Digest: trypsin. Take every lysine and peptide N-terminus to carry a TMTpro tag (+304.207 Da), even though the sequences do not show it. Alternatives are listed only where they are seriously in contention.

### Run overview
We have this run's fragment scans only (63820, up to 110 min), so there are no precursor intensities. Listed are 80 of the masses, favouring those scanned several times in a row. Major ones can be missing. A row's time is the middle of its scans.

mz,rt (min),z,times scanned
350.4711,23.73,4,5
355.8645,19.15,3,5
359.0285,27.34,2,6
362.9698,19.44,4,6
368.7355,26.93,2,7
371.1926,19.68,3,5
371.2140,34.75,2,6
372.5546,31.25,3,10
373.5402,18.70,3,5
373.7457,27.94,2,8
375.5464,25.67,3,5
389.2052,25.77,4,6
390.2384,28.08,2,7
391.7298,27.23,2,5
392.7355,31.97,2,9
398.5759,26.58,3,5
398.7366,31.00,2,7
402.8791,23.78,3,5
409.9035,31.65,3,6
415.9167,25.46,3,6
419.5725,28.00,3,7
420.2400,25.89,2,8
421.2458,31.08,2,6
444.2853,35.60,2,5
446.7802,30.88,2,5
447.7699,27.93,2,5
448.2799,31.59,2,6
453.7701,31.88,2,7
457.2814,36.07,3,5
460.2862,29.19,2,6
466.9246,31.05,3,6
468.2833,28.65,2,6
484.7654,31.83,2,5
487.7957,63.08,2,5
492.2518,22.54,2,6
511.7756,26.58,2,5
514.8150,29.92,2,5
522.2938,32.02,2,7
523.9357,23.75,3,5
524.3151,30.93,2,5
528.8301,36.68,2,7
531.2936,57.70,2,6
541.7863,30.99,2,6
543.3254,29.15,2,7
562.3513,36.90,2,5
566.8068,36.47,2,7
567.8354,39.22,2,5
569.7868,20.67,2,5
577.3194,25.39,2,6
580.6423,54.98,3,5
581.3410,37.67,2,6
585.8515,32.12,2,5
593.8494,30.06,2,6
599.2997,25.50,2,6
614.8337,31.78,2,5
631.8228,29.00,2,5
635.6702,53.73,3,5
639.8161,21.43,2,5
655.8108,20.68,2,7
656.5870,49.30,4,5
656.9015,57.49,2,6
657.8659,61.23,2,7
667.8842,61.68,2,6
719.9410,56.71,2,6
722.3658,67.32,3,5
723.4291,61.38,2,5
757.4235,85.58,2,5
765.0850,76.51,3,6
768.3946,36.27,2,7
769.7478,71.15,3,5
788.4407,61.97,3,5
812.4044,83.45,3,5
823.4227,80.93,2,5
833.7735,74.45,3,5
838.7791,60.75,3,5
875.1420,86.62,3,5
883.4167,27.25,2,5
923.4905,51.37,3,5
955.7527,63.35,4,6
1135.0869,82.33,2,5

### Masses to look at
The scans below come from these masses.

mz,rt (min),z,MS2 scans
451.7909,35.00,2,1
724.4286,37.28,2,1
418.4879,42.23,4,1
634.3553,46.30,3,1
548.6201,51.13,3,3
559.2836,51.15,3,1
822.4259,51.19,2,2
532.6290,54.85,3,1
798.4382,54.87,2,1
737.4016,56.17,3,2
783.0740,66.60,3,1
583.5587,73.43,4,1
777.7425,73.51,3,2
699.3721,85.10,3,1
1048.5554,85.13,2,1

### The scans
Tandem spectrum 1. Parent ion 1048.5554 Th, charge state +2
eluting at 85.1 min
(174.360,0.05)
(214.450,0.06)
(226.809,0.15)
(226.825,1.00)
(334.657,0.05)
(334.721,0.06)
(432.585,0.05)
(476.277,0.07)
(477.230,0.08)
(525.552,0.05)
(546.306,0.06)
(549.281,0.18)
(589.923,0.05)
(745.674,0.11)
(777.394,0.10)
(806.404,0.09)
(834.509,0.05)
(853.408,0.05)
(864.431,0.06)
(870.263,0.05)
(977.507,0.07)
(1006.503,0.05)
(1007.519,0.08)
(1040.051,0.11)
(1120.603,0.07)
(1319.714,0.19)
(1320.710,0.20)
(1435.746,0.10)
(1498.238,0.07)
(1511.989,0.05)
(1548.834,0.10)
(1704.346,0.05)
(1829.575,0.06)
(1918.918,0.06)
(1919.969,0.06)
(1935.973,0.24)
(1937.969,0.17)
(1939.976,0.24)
Match: EDIDSLLSLSNESLTR - 90%
What each peak is: y4 (476.277) | b2 (549.281) | b4 (777.394) | y7 (806.404) | b5 (864.431) | b6 (977.507) | y9 (1006.503) | precursor-NH3 2+ (1040.051) | y12 (1319.714) | y12 M+1 (1320.710)

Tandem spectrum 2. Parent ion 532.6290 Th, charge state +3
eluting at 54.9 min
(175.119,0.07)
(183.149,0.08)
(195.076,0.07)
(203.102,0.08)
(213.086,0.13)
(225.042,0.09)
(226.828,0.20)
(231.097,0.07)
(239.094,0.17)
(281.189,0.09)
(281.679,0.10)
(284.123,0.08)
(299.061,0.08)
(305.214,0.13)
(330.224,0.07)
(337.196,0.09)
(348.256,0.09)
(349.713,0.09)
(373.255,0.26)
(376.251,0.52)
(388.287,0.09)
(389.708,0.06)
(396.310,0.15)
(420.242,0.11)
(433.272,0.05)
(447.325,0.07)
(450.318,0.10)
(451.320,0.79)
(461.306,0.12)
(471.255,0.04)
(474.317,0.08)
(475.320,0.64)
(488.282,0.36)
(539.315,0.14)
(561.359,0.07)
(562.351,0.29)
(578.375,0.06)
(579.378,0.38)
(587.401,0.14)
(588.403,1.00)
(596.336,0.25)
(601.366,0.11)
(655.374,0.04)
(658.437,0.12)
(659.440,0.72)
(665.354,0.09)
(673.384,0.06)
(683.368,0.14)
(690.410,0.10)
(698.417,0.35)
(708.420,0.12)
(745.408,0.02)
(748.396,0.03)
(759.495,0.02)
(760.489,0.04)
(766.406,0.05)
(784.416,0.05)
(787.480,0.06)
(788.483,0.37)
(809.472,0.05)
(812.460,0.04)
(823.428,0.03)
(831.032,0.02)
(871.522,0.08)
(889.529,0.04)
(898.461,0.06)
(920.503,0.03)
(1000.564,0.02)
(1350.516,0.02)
Match: AYGSTNPIN[Deamidated]VVR - 99%
What each peak is: y1 (175.119) | cleaved tag (305.214) | a1 (348.256) | y6 2+ (349.713) | y3 (373.255) | b1 (376.251) | y4-NH3 (471.255) | y4 (488.282) | b2 (539.315) | b3 (596.336) | y5 (601.366) | a4 (655.374) | b4-H2O (665.354) | b4 (683.368) | y6 (698.417) | b5-H2O (766.406) | b5 (784.416) | y7 (812.460) | b6 (898.461)

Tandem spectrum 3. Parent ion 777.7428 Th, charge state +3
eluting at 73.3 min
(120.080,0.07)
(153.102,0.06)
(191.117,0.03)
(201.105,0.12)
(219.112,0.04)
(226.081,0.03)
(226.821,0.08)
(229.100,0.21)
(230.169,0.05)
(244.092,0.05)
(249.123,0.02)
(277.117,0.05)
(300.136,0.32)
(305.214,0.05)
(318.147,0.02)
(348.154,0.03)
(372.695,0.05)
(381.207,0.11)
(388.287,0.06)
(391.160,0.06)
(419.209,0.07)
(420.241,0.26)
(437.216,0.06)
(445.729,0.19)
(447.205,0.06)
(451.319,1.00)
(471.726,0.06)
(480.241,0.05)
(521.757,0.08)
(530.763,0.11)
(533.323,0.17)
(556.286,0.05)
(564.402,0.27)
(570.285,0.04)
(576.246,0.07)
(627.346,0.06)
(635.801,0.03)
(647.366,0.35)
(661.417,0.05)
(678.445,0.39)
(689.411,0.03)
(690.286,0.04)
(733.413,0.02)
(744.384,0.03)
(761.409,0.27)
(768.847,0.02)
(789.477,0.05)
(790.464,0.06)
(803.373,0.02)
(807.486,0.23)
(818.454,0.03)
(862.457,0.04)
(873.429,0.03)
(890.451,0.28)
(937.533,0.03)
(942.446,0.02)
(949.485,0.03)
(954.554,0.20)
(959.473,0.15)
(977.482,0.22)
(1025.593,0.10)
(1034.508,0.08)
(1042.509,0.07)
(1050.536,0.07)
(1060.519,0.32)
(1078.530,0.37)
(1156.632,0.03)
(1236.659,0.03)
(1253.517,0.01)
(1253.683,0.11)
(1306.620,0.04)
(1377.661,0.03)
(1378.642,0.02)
Match: DLNNESTPMAFENIK - 99%
What each peak is: imm(F) (120.080) | int(AF-CO) (191.117) | int(PM-CO) (201.105) | int(AF) (219.112) | int(NE-H2O) (226.081) | int(PM) (229.100) | int(NE) (244.092) | int(FE-CO) (249.123) | int(FE) (277.117) | int(PMA) (300.136) | cleaved tag (305.214) | int(AFE) (348.154) | int(FEN) (391.160) | b1 (420.241) | int(PMAF) (447.205) | y1 (451.319) | b2 (533.323) | y2 (564.402) | int(PMAFE) (576.246) | y8 2+ (627.346) | b3 (647.366) | y3-NH3 (661.417) | y3 (678.445) | int(PMAFEN) (690.286) | a4 (733.413) | b4-NH3 (744.384) | b4 (761.409) | y4-H2O (789.477) | y4-NH3 (790.464) | y4 (807.486) | a5 (862.457) | b5-NH3 (873.429) | b5 (890.451) | y5-NH3 (937.533) | a6 (949.485) | y5 (954.554) | b6-H2O (959.473) | b6 (977.482) | y6 (1025.593) | a7 (1050.536) | b7-H2O (1060.519) | b7 (1078.530) | y7 (1156.632) | y8-NH3 (1236.659) | y8 (1253.683) | b9 (1306.620) | b10 (1377.661)

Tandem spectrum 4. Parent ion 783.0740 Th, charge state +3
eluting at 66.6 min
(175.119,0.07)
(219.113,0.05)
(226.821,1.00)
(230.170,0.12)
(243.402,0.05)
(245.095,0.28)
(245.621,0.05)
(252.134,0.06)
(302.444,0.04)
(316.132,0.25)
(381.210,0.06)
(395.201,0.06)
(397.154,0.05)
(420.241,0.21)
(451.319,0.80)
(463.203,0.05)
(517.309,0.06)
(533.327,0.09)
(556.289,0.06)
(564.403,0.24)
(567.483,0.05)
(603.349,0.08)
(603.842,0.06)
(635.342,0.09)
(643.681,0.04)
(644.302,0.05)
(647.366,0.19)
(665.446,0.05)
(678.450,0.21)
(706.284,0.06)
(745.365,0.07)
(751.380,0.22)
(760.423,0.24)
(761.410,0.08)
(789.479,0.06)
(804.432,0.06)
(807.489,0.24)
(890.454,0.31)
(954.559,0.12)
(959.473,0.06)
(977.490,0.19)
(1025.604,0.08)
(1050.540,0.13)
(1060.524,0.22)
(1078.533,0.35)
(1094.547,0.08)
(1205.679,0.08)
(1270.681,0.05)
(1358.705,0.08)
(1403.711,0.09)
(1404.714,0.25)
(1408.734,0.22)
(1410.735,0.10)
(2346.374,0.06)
Compared with scan 3, this peptide measures about 15.99 Da heavier. Shared peaks include that scan's b6, b7, y1, y2, y3, y4, y5 and y6. Moved by the same mass, divided by the ion's charge: that scan's y8 2+ to 635.342.
Match: DLNNESTPM[Oxidation]AFENIK - 99%
What each peak is: int(AF) (219.113) | int(PM[Oxidation]) (245.095) | int(PM[Oxidation]A) (316.132) | b1 (420.241) | y1 (451.319) | int(PM[Oxidation]AF) (463.203) | b2 (533.327) | y2 (564.403) | y8-CH4SO 2+ (603.349) | y8 2+ (635.342) | b3 (647.366) | y3 (678.450) | int(PM[Oxidation]AFEN) (706.284) | b4 (761.410) | y4-H2O (789.479) | y4 (807.489) | b5 (890.454) | y5 (954.559) | b6-H2O (959.473) | b6 (977.490) | y6 (1025.604) | a7 (1050.540) | b7-H2O (1060.524) | b7 (1078.533) | y8-CH4SO (1205.679)

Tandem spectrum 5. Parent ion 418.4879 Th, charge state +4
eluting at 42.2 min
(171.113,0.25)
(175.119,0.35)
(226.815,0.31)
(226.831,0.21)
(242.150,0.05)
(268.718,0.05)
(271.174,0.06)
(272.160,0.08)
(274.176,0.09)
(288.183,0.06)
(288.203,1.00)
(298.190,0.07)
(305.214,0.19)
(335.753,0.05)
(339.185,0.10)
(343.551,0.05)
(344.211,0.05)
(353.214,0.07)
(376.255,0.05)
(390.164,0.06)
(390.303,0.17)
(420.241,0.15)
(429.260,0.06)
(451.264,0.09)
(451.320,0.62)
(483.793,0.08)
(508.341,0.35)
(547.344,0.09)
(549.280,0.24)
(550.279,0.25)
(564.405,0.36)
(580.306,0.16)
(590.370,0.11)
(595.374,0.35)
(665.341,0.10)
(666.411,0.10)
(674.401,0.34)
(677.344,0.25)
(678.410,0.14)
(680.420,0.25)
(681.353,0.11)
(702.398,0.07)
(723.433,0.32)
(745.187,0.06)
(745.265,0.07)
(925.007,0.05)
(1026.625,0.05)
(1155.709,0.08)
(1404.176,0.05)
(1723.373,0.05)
Match: DLRPAHPEYIR - 99%
What each peak is: y1 (175.119) | y2-NH3 (271.174) | y2 (288.203) | cleaved tag (305.214) | y5 2+ (339.185) | int(PEY) (390.164) | b1 (420.241) | b5 2+ (429.260) | y3 (451.264) | y4 (580.306)

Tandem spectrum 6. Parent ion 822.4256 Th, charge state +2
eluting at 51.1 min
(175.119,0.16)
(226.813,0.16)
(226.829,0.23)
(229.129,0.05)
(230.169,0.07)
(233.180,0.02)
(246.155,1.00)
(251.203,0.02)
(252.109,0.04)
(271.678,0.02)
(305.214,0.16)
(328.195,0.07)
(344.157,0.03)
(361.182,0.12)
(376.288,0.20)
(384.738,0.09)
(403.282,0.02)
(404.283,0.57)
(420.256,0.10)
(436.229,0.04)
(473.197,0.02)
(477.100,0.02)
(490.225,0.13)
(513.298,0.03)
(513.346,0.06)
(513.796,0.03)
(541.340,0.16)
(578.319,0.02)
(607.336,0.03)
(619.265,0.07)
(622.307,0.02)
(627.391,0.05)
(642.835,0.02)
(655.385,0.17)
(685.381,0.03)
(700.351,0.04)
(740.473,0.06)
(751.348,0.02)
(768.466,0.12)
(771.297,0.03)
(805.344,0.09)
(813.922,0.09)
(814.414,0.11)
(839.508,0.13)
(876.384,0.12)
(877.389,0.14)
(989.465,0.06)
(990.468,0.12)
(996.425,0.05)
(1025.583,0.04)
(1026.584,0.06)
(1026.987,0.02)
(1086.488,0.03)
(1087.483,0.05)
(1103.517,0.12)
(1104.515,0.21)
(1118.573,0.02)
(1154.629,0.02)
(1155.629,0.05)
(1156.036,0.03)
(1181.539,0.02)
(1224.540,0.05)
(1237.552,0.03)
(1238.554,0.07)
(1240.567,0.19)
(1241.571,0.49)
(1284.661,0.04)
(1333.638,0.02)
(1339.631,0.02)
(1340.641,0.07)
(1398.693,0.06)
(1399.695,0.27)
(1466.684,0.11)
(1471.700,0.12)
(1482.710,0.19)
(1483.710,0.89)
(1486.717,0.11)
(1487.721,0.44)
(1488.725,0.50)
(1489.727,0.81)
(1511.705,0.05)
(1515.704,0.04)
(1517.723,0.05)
Match: VHNLAWEEDAR - 99%
What each peak is: y1 (175.119) | y2-NH3 (229.129) | y2 (246.155) | cleaved tag (305.214) | y3-NH3 (344.157) | y3 (361.182) | a1 (376.288) | b1 (404.283) | b5 2+ (420.256) | int(HNLA) (436.229) | y4-NH3 (473.197) | y4 (490.225) | b6 2+ (513.298) | a2 (513.346) | b6 2+ M+1 (513.796) | b2 (541.340) | y5 (619.265) | a3 (627.391) | b3 (655.385) | a4 (740.473) | b4 (768.466) | y6 (805.344) | b5 (839.508) | y7 (876.384) | y8 (989.465) | b6 (1025.583) | y9-NH3 (1086.488) | y9 (1103.517) | b7 (1154.629) | y10 (1240.567) | b9 (1398.693)

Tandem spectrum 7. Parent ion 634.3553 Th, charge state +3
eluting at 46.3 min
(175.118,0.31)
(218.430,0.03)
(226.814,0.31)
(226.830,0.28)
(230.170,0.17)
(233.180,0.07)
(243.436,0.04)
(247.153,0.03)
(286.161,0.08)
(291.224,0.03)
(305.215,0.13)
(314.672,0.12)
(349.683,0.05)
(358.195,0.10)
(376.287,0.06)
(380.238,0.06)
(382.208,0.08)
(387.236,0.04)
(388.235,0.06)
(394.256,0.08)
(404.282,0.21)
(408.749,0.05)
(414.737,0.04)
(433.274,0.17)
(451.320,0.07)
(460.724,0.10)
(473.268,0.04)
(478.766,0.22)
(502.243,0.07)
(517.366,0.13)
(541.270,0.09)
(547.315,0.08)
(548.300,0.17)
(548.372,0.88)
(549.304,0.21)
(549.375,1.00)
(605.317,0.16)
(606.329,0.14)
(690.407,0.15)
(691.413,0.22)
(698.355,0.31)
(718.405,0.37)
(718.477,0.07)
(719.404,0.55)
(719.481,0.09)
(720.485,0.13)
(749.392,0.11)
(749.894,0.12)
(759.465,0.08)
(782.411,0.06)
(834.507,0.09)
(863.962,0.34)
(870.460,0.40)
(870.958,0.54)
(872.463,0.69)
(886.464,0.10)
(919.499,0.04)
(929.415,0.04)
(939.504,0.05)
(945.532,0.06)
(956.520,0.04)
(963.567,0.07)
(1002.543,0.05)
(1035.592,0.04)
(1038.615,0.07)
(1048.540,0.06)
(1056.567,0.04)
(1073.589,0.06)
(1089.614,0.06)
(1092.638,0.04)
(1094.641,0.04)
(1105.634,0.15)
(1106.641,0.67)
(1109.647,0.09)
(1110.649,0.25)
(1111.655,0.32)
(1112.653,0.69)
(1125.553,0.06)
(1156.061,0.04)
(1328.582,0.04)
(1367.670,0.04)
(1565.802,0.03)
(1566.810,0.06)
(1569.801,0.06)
Match: VINQGEGAIPARTDR - 99%
What each peak is: y1 (175.118) | cleaved tag (305.215) | y6-NH3 2+ (349.683) | y6 2+ (358.195) | a1 (376.287) | b1 (404.282) | y7 2+ (414.737) | y9 2+ (478.766) | b2 (517.366) | y6-NH3 (698.355) | y14 2+ (749.392) | y14 2+ M+1 (749.894) | b4 (759.465) | y9-NH3 (939.504) | b6 (945.532) | y9 (956.520) | b7 (1002.543) | b8-NH3 (1056.567) | b8 (1073.589) | y11-NH3 (1125.553) | y13-NH3 (1367.670)

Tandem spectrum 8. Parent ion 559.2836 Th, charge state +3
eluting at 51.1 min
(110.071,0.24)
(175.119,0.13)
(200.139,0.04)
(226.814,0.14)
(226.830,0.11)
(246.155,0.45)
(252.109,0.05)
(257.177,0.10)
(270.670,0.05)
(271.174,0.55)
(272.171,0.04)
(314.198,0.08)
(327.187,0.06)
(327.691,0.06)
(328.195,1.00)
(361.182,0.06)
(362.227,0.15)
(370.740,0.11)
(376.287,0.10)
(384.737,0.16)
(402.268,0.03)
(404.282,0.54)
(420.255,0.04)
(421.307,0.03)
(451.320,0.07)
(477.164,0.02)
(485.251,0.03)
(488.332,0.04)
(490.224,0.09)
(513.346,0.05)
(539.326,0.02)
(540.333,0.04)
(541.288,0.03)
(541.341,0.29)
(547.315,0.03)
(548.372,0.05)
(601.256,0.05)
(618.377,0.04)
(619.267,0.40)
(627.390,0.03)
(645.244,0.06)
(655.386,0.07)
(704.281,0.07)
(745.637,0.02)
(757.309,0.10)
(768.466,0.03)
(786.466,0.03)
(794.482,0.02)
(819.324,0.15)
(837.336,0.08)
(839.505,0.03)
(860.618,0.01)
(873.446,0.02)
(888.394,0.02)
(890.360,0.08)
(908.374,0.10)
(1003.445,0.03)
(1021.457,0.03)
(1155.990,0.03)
Compared with scan 6, the neutral mass is about 31.99 Da heavier. Recurring here: that scan's b4, b5, b5 2+, y1, y2, y3, y4 and y5. Moved by the same mass: scan 6's y6 to 837.336, y7 to 908.374, y8 to 1021.457.
Match: VHNLAW[Dioxidation]EEDAR - 90%
What each peak is: imm(H) (110.071) | y1 (175.119) | y2 (246.155) | int(HN) (252.109) | b2 2+ (271.174) | b3 2+ (328.195) | y3 (361.182) | a1 (376.287) | b4 2+ (384.737) | b1 (404.282) | b5 2+ (420.255) | int(W[Dioxidation]EE) (477.164) | y4 (490.224) | a2 (513.346) | b2 (541.341) | y5-H2O (601.256) | y5 (619.267) | a3 (627.390) | b3 (655.386) | b4 (768.466) | y6-H2O (819.324) | y6 (837.336) | b5 (839.505) | y7-H2O (890.360) | y7 (908.374) | y8-H2O (1003.445) | y8 (1021.457)

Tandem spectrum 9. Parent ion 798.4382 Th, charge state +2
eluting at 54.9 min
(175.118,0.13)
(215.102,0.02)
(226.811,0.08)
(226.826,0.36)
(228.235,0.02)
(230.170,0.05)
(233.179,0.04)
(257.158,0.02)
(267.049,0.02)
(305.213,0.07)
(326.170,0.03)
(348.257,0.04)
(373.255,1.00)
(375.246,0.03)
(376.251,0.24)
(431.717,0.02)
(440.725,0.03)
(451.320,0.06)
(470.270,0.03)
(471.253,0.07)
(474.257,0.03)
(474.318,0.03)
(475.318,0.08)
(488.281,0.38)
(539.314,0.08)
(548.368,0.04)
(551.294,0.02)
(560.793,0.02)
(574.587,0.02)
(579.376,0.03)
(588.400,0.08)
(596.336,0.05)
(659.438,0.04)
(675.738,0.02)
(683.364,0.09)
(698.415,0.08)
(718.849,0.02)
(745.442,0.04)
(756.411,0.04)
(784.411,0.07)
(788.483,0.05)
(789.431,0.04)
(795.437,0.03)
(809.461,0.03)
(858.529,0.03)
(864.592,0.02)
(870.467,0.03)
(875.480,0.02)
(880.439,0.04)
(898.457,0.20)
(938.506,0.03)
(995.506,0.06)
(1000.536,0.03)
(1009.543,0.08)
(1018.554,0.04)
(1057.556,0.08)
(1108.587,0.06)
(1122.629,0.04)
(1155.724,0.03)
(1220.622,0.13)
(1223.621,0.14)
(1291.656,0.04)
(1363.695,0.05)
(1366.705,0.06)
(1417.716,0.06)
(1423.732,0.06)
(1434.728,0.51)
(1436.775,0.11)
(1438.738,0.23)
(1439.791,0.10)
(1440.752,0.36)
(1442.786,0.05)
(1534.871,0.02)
Same neutral mass as scan 2, at another charge and at about the same time. Recurring here: that scan's b3, b4, b5, b6, y1, y3, y4 and y6.
Match: AYGSTNPIN[Deamidated]VVR - 99%
What each peak is: y1 (175.118) | int(N[Deamidated]V) (215.102) | y2-NH3 (257.158) | cleaved tag (305.213) | int(PIN[Deamidated]) (326.170) | a1 (348.257) | y3 (373.255) | b1 (376.251) | y4-H2O (470.270) | y4-NH3 (471.253) | y4 (488.281) | b2 (539.314) | b3 (596.336) | b4 (683.364) | y6 (698.415) | b5 (784.411) | precursor-H2O 2+ (789.431) | y7-NH3 (795.437) | b6-H2O (880.439) | b6 (898.457) | b7 (995.506) | y9 (1000.536) | y10 (1057.556) | b8 (1108.587) | y11 (1220.622) | b9 (1223.621)

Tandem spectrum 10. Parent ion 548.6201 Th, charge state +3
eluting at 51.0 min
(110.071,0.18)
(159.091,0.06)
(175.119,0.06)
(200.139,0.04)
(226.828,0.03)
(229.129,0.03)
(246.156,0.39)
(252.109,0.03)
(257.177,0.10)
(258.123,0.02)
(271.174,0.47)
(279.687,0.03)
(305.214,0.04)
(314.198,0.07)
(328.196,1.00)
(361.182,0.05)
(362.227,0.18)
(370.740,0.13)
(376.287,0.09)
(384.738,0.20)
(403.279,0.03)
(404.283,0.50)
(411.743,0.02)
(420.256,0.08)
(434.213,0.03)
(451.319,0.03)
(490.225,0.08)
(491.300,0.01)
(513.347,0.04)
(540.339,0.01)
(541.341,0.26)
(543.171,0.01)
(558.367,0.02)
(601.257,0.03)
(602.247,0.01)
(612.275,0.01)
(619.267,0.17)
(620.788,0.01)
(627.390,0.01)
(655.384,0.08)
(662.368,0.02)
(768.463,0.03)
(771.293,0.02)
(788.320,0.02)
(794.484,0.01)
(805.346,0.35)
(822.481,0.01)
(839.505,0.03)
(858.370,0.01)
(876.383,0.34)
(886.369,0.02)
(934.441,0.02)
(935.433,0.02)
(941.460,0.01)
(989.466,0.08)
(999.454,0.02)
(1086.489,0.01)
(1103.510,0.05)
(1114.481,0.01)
The same neutral mass as scan 6, at another charge and at about the same time. Recurring here: that scan's y2, y3, y4, y5, y6, y7, y8 and y9.
Match: VHNLAWEEDAR - 99%
What each peak is: imm(H) (110.071) | imm(W) (159.091) | y1 (175.119) | y2-NH3 (229.129) | y2 (246.156) | int(HN) (252.109) | int(AW) (258.123) | b2 2+ (271.174) | cleaved tag (305.214) | b3 2+ (328.196) | y3 (361.182) | a1 (376.287) | b4 2+ (384.738) | b1 (404.283) | b5-NH3 2+ (411.743) | b5 2+ (420.256) | y4 (490.225) | a2 (513.347) | b2 (541.341) | y5-H2O (601.257) | y5-NH3 (602.247) | y10-NH3 2+ (612.275) | y5 (619.267) | y10 2+ (620.788) | a3 (627.390) | b3 (655.384) | b4 (768.463) | y6-NH3 (788.320) | y6 (805.346) | b5-NH3 (822.481) | b5 (839.505) | y7-H2O (858.370) | y7 (876.383) | y8 (989.466) | y9-NH3 (1086.489) | y9 (1103.510)

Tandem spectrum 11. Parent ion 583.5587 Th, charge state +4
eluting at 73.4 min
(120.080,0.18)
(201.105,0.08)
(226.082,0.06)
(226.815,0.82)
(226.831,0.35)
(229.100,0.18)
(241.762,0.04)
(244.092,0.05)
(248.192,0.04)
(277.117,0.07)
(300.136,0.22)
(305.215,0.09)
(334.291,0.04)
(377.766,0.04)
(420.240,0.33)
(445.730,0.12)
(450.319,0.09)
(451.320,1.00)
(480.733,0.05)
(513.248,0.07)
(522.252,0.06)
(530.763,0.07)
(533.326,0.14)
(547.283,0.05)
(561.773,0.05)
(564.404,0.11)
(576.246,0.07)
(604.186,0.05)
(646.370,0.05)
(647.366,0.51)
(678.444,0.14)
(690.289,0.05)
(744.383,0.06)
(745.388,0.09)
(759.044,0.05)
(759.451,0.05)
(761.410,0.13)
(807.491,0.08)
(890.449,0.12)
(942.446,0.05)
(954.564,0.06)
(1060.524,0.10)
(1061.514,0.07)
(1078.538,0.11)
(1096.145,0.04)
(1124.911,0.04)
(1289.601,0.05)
The same neutral mass as scan 3, at another charge and at about the same time. Shared peaks include that scan's b4, b5, b7, y1, y2, y3, y4 and y5.
Match: DLNNESTPMAFENIK - 99%
What each peak is: imm(F) (120.080) | int(PM-CO) (201.105) | int(NE-H2O) (226.082) | int(PM) (229.100) | int(NE) (244.092) | int(FE) (277.117) | int(PMA) (300.136) | cleaved tag (305.215) | b1 (420.240) | y1 (451.320) | b2 (533.326) | y2 (564.404) | int(PMAFE) (576.246) | b3 (647.366) | y3 (678.444) | int(PMAFEN) (690.289) | b4-NH3 (744.383) | b4 (761.410) | y4 (807.491) | b5 (890.449) | y5 (954.564) | b7-H2O (1060.524) | b7-NH3 (1061.514) | b7 (1078.538) | b9-NH3 (1289.601)

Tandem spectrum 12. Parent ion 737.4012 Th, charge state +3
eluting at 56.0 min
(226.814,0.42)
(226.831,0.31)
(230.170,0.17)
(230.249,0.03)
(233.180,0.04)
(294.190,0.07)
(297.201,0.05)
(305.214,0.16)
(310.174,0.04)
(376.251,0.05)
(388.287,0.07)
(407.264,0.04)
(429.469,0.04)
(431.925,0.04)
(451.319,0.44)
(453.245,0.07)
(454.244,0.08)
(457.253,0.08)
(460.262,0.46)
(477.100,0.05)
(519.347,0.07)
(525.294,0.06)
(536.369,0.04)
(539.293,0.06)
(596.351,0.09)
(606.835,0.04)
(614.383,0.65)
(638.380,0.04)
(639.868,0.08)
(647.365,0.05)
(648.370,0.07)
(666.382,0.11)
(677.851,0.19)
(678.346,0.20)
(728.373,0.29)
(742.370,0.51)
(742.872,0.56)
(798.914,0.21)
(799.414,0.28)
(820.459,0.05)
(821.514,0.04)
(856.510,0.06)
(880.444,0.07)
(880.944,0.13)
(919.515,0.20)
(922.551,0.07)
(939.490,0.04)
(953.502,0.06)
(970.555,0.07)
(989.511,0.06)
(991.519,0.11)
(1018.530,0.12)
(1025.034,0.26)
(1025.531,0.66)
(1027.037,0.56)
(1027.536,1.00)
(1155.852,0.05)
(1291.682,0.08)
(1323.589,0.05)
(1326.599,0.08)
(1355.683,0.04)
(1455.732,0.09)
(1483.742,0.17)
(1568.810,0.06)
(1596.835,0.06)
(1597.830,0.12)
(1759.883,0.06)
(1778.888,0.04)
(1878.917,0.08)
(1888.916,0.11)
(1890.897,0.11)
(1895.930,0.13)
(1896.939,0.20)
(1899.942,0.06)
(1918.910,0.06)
Match: TLREN[Deamidated]GTYNEIYK - 98%
What each peak is: cleaved tag (305.214) | y1 (451.319) | b5 2+ (460.262) | b2 (519.347) | b7 2+ (539.293) | y2 (614.383) | b9 2+ (677.851) | b10 2+ (742.370) | b10 2+ M+1 (742.872) | b11 2+ (798.914) | b11 2+ M+1 (799.414) | y4 (856.510) | b12 2+ (880.444) | b12 2+ M+1 (880.944) | b5 (919.515) | y5 (970.555) | y8 (1291.682) | a10 (1455.732) | b10 (1483.742) | b11 (1596.835) | b12 (1759.883)

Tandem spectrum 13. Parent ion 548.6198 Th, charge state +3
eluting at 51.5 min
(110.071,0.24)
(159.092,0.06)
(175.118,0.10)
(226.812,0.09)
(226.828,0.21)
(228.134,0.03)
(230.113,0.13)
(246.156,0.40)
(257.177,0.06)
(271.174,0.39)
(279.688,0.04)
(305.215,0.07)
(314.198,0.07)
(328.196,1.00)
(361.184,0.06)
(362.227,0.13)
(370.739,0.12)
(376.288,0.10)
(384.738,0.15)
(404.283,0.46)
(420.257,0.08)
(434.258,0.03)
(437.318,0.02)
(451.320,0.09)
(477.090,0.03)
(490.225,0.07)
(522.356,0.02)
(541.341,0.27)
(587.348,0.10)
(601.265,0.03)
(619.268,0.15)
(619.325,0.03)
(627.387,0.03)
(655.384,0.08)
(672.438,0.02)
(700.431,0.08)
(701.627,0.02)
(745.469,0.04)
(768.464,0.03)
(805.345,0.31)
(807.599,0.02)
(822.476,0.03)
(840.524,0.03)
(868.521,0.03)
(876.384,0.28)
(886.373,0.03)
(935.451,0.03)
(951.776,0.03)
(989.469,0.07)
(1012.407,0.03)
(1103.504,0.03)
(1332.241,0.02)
Same precursor as scan 10 and at about the same time. Shared peaks include scan 10's y2, y3, y4, y5, y6, y7, y8 and y9.
Match: VHNLAWEEDAR - 99%
What each peak is: imm(H) (110.071) | imm(W) (159.092) | y1 (175.118) | int(NL) (228.134) | y2 (246.156) | b2 2+ (271.174) | cleaved tag (305.215) | b3 2+ (328.196) | y3 (361.184) | a1 (376.288) | b4 2+ (384.738) | b1 (404.283) | b5 2+ (420.257) | y4 (490.225) | b2 (541.341) | y5 (619.268) | a3 (627.387) | b3 (655.384) | b4 (768.464) | y6 (805.345) | b5-NH3 (822.476) | y7 (876.384) | y8 (989.469) | y9 (1103.504)

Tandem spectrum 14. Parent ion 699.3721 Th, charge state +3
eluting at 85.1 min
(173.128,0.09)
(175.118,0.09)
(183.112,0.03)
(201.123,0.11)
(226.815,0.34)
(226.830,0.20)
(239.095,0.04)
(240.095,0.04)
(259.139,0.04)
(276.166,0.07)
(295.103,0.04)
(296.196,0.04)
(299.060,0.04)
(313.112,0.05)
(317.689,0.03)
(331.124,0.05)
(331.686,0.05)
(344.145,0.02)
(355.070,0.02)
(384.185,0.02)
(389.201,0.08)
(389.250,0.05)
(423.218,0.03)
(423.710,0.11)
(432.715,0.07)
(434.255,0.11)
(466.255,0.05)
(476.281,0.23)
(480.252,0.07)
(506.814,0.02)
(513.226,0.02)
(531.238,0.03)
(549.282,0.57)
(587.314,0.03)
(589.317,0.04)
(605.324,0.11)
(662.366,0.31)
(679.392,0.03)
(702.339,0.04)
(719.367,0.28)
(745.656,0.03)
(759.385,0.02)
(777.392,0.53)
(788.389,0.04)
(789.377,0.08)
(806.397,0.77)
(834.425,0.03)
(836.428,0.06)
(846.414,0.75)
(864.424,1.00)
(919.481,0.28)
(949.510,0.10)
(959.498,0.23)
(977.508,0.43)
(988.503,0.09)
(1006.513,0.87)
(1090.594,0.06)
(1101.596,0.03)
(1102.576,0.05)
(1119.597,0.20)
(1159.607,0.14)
The same neutral mass as scan 1, at another charge and at about the same time. The peaks in common include scan 1's b2, b4, b5, b6, y4, y7 and y9.
Match: EDIDSLLSLSNESLTR - 99%
What each peak is: int(SL-CO) (173.128) | y1 (175.118) | int(SL-H2O) (183.112) | int(SL) (201.123) | y2-NH3 (259.139) | y2 (276.166) | int(SNE-H2O) (313.112) | int(SNE) (331.124) | int(DID) (344.145) | y3 (389.250) | b1 (434.255) | y4 (476.281) | b2 (549.282) | y5-H2O (587.314) | y5 (605.324) | b3 (662.366) | y6-NH3 (702.339) | y6 (719.367) | b4-H2O (759.385) | b4 (777.392) | y7-H2O (788.389) | y7-NH3 (789.377) | y7 (806.397) | a5 (836.428) | b5-H2O (846.414) | b5 (864.424) | y8 (919.481) | a6 (949.510) | b6-H2O (959.498) | b6 (977.508) | y9-H2O (988.503) | y9 (1006.513) | b7 (1090.594) | y10-H2O (1101.596) | y10-NH3 (1102.576) | y10 (1119.597) | b8-H2O (1159.607)

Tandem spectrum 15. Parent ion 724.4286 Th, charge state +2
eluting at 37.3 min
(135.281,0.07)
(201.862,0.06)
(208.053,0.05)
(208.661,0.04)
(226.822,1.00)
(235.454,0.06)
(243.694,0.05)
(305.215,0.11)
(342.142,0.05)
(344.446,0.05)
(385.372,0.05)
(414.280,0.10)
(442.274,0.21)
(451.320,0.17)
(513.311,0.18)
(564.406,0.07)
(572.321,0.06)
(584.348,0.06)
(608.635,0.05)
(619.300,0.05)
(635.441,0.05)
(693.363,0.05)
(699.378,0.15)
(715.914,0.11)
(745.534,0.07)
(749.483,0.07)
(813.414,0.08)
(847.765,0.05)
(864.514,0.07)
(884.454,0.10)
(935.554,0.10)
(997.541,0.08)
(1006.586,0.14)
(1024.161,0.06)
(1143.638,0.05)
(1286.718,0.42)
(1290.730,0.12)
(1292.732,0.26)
Match: HAADNALK - 99%
What each peak is: cleaved tag (305.215) | a1 (414.280) | b1 (442.274) | y1 (451.320) | b2 (513.311) | y2 (564.406) | b3 (584.348) | y3 (635.441) | b4 (699.378) | precursor-NH3 2+ (715.914) | y4 (749.483) | b5 (813.414) | y5 (864.514) | b6 (884.454) | y6 (935.554) | b7 (997.541) | y7 (1006.586)

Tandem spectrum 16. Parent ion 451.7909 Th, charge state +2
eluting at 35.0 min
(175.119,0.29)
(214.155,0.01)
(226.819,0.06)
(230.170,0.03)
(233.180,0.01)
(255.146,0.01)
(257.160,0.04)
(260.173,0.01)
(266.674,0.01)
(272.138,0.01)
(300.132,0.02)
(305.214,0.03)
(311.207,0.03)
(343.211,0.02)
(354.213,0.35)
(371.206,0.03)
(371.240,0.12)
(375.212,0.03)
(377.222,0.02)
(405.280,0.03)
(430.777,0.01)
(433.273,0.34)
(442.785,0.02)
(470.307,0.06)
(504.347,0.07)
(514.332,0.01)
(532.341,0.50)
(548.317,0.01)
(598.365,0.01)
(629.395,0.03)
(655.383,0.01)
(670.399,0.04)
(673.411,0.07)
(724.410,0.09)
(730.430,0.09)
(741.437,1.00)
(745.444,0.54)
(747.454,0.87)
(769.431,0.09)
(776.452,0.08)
Match: not identified

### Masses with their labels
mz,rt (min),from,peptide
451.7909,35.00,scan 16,unlabelled
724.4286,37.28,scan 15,HAADNALK
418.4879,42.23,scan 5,DLRPAHPEYIR
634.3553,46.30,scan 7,VINQGEGAIPARTDR
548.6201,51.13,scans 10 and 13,VHNLAWEEDAR
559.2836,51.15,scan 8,VHNLAW[Dioxidation]EEDAR
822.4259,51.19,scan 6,VHNLAWEEDAR
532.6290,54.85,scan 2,AYGSTNPIN[Deamidated]VVR
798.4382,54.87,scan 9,AYGSTNPIN[Deamidated]VVR
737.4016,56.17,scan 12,TLREN[Deamidated]GTYNEIYK
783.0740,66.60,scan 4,DLNNESTPM[Oxidation]AFENIK
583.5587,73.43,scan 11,DLNNESTPMAFENIK
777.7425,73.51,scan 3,DLNNESTPMAFENIK
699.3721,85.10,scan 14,EDIDSLLSLSNESLTR
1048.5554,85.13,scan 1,EDIDSLLSLSNESLTR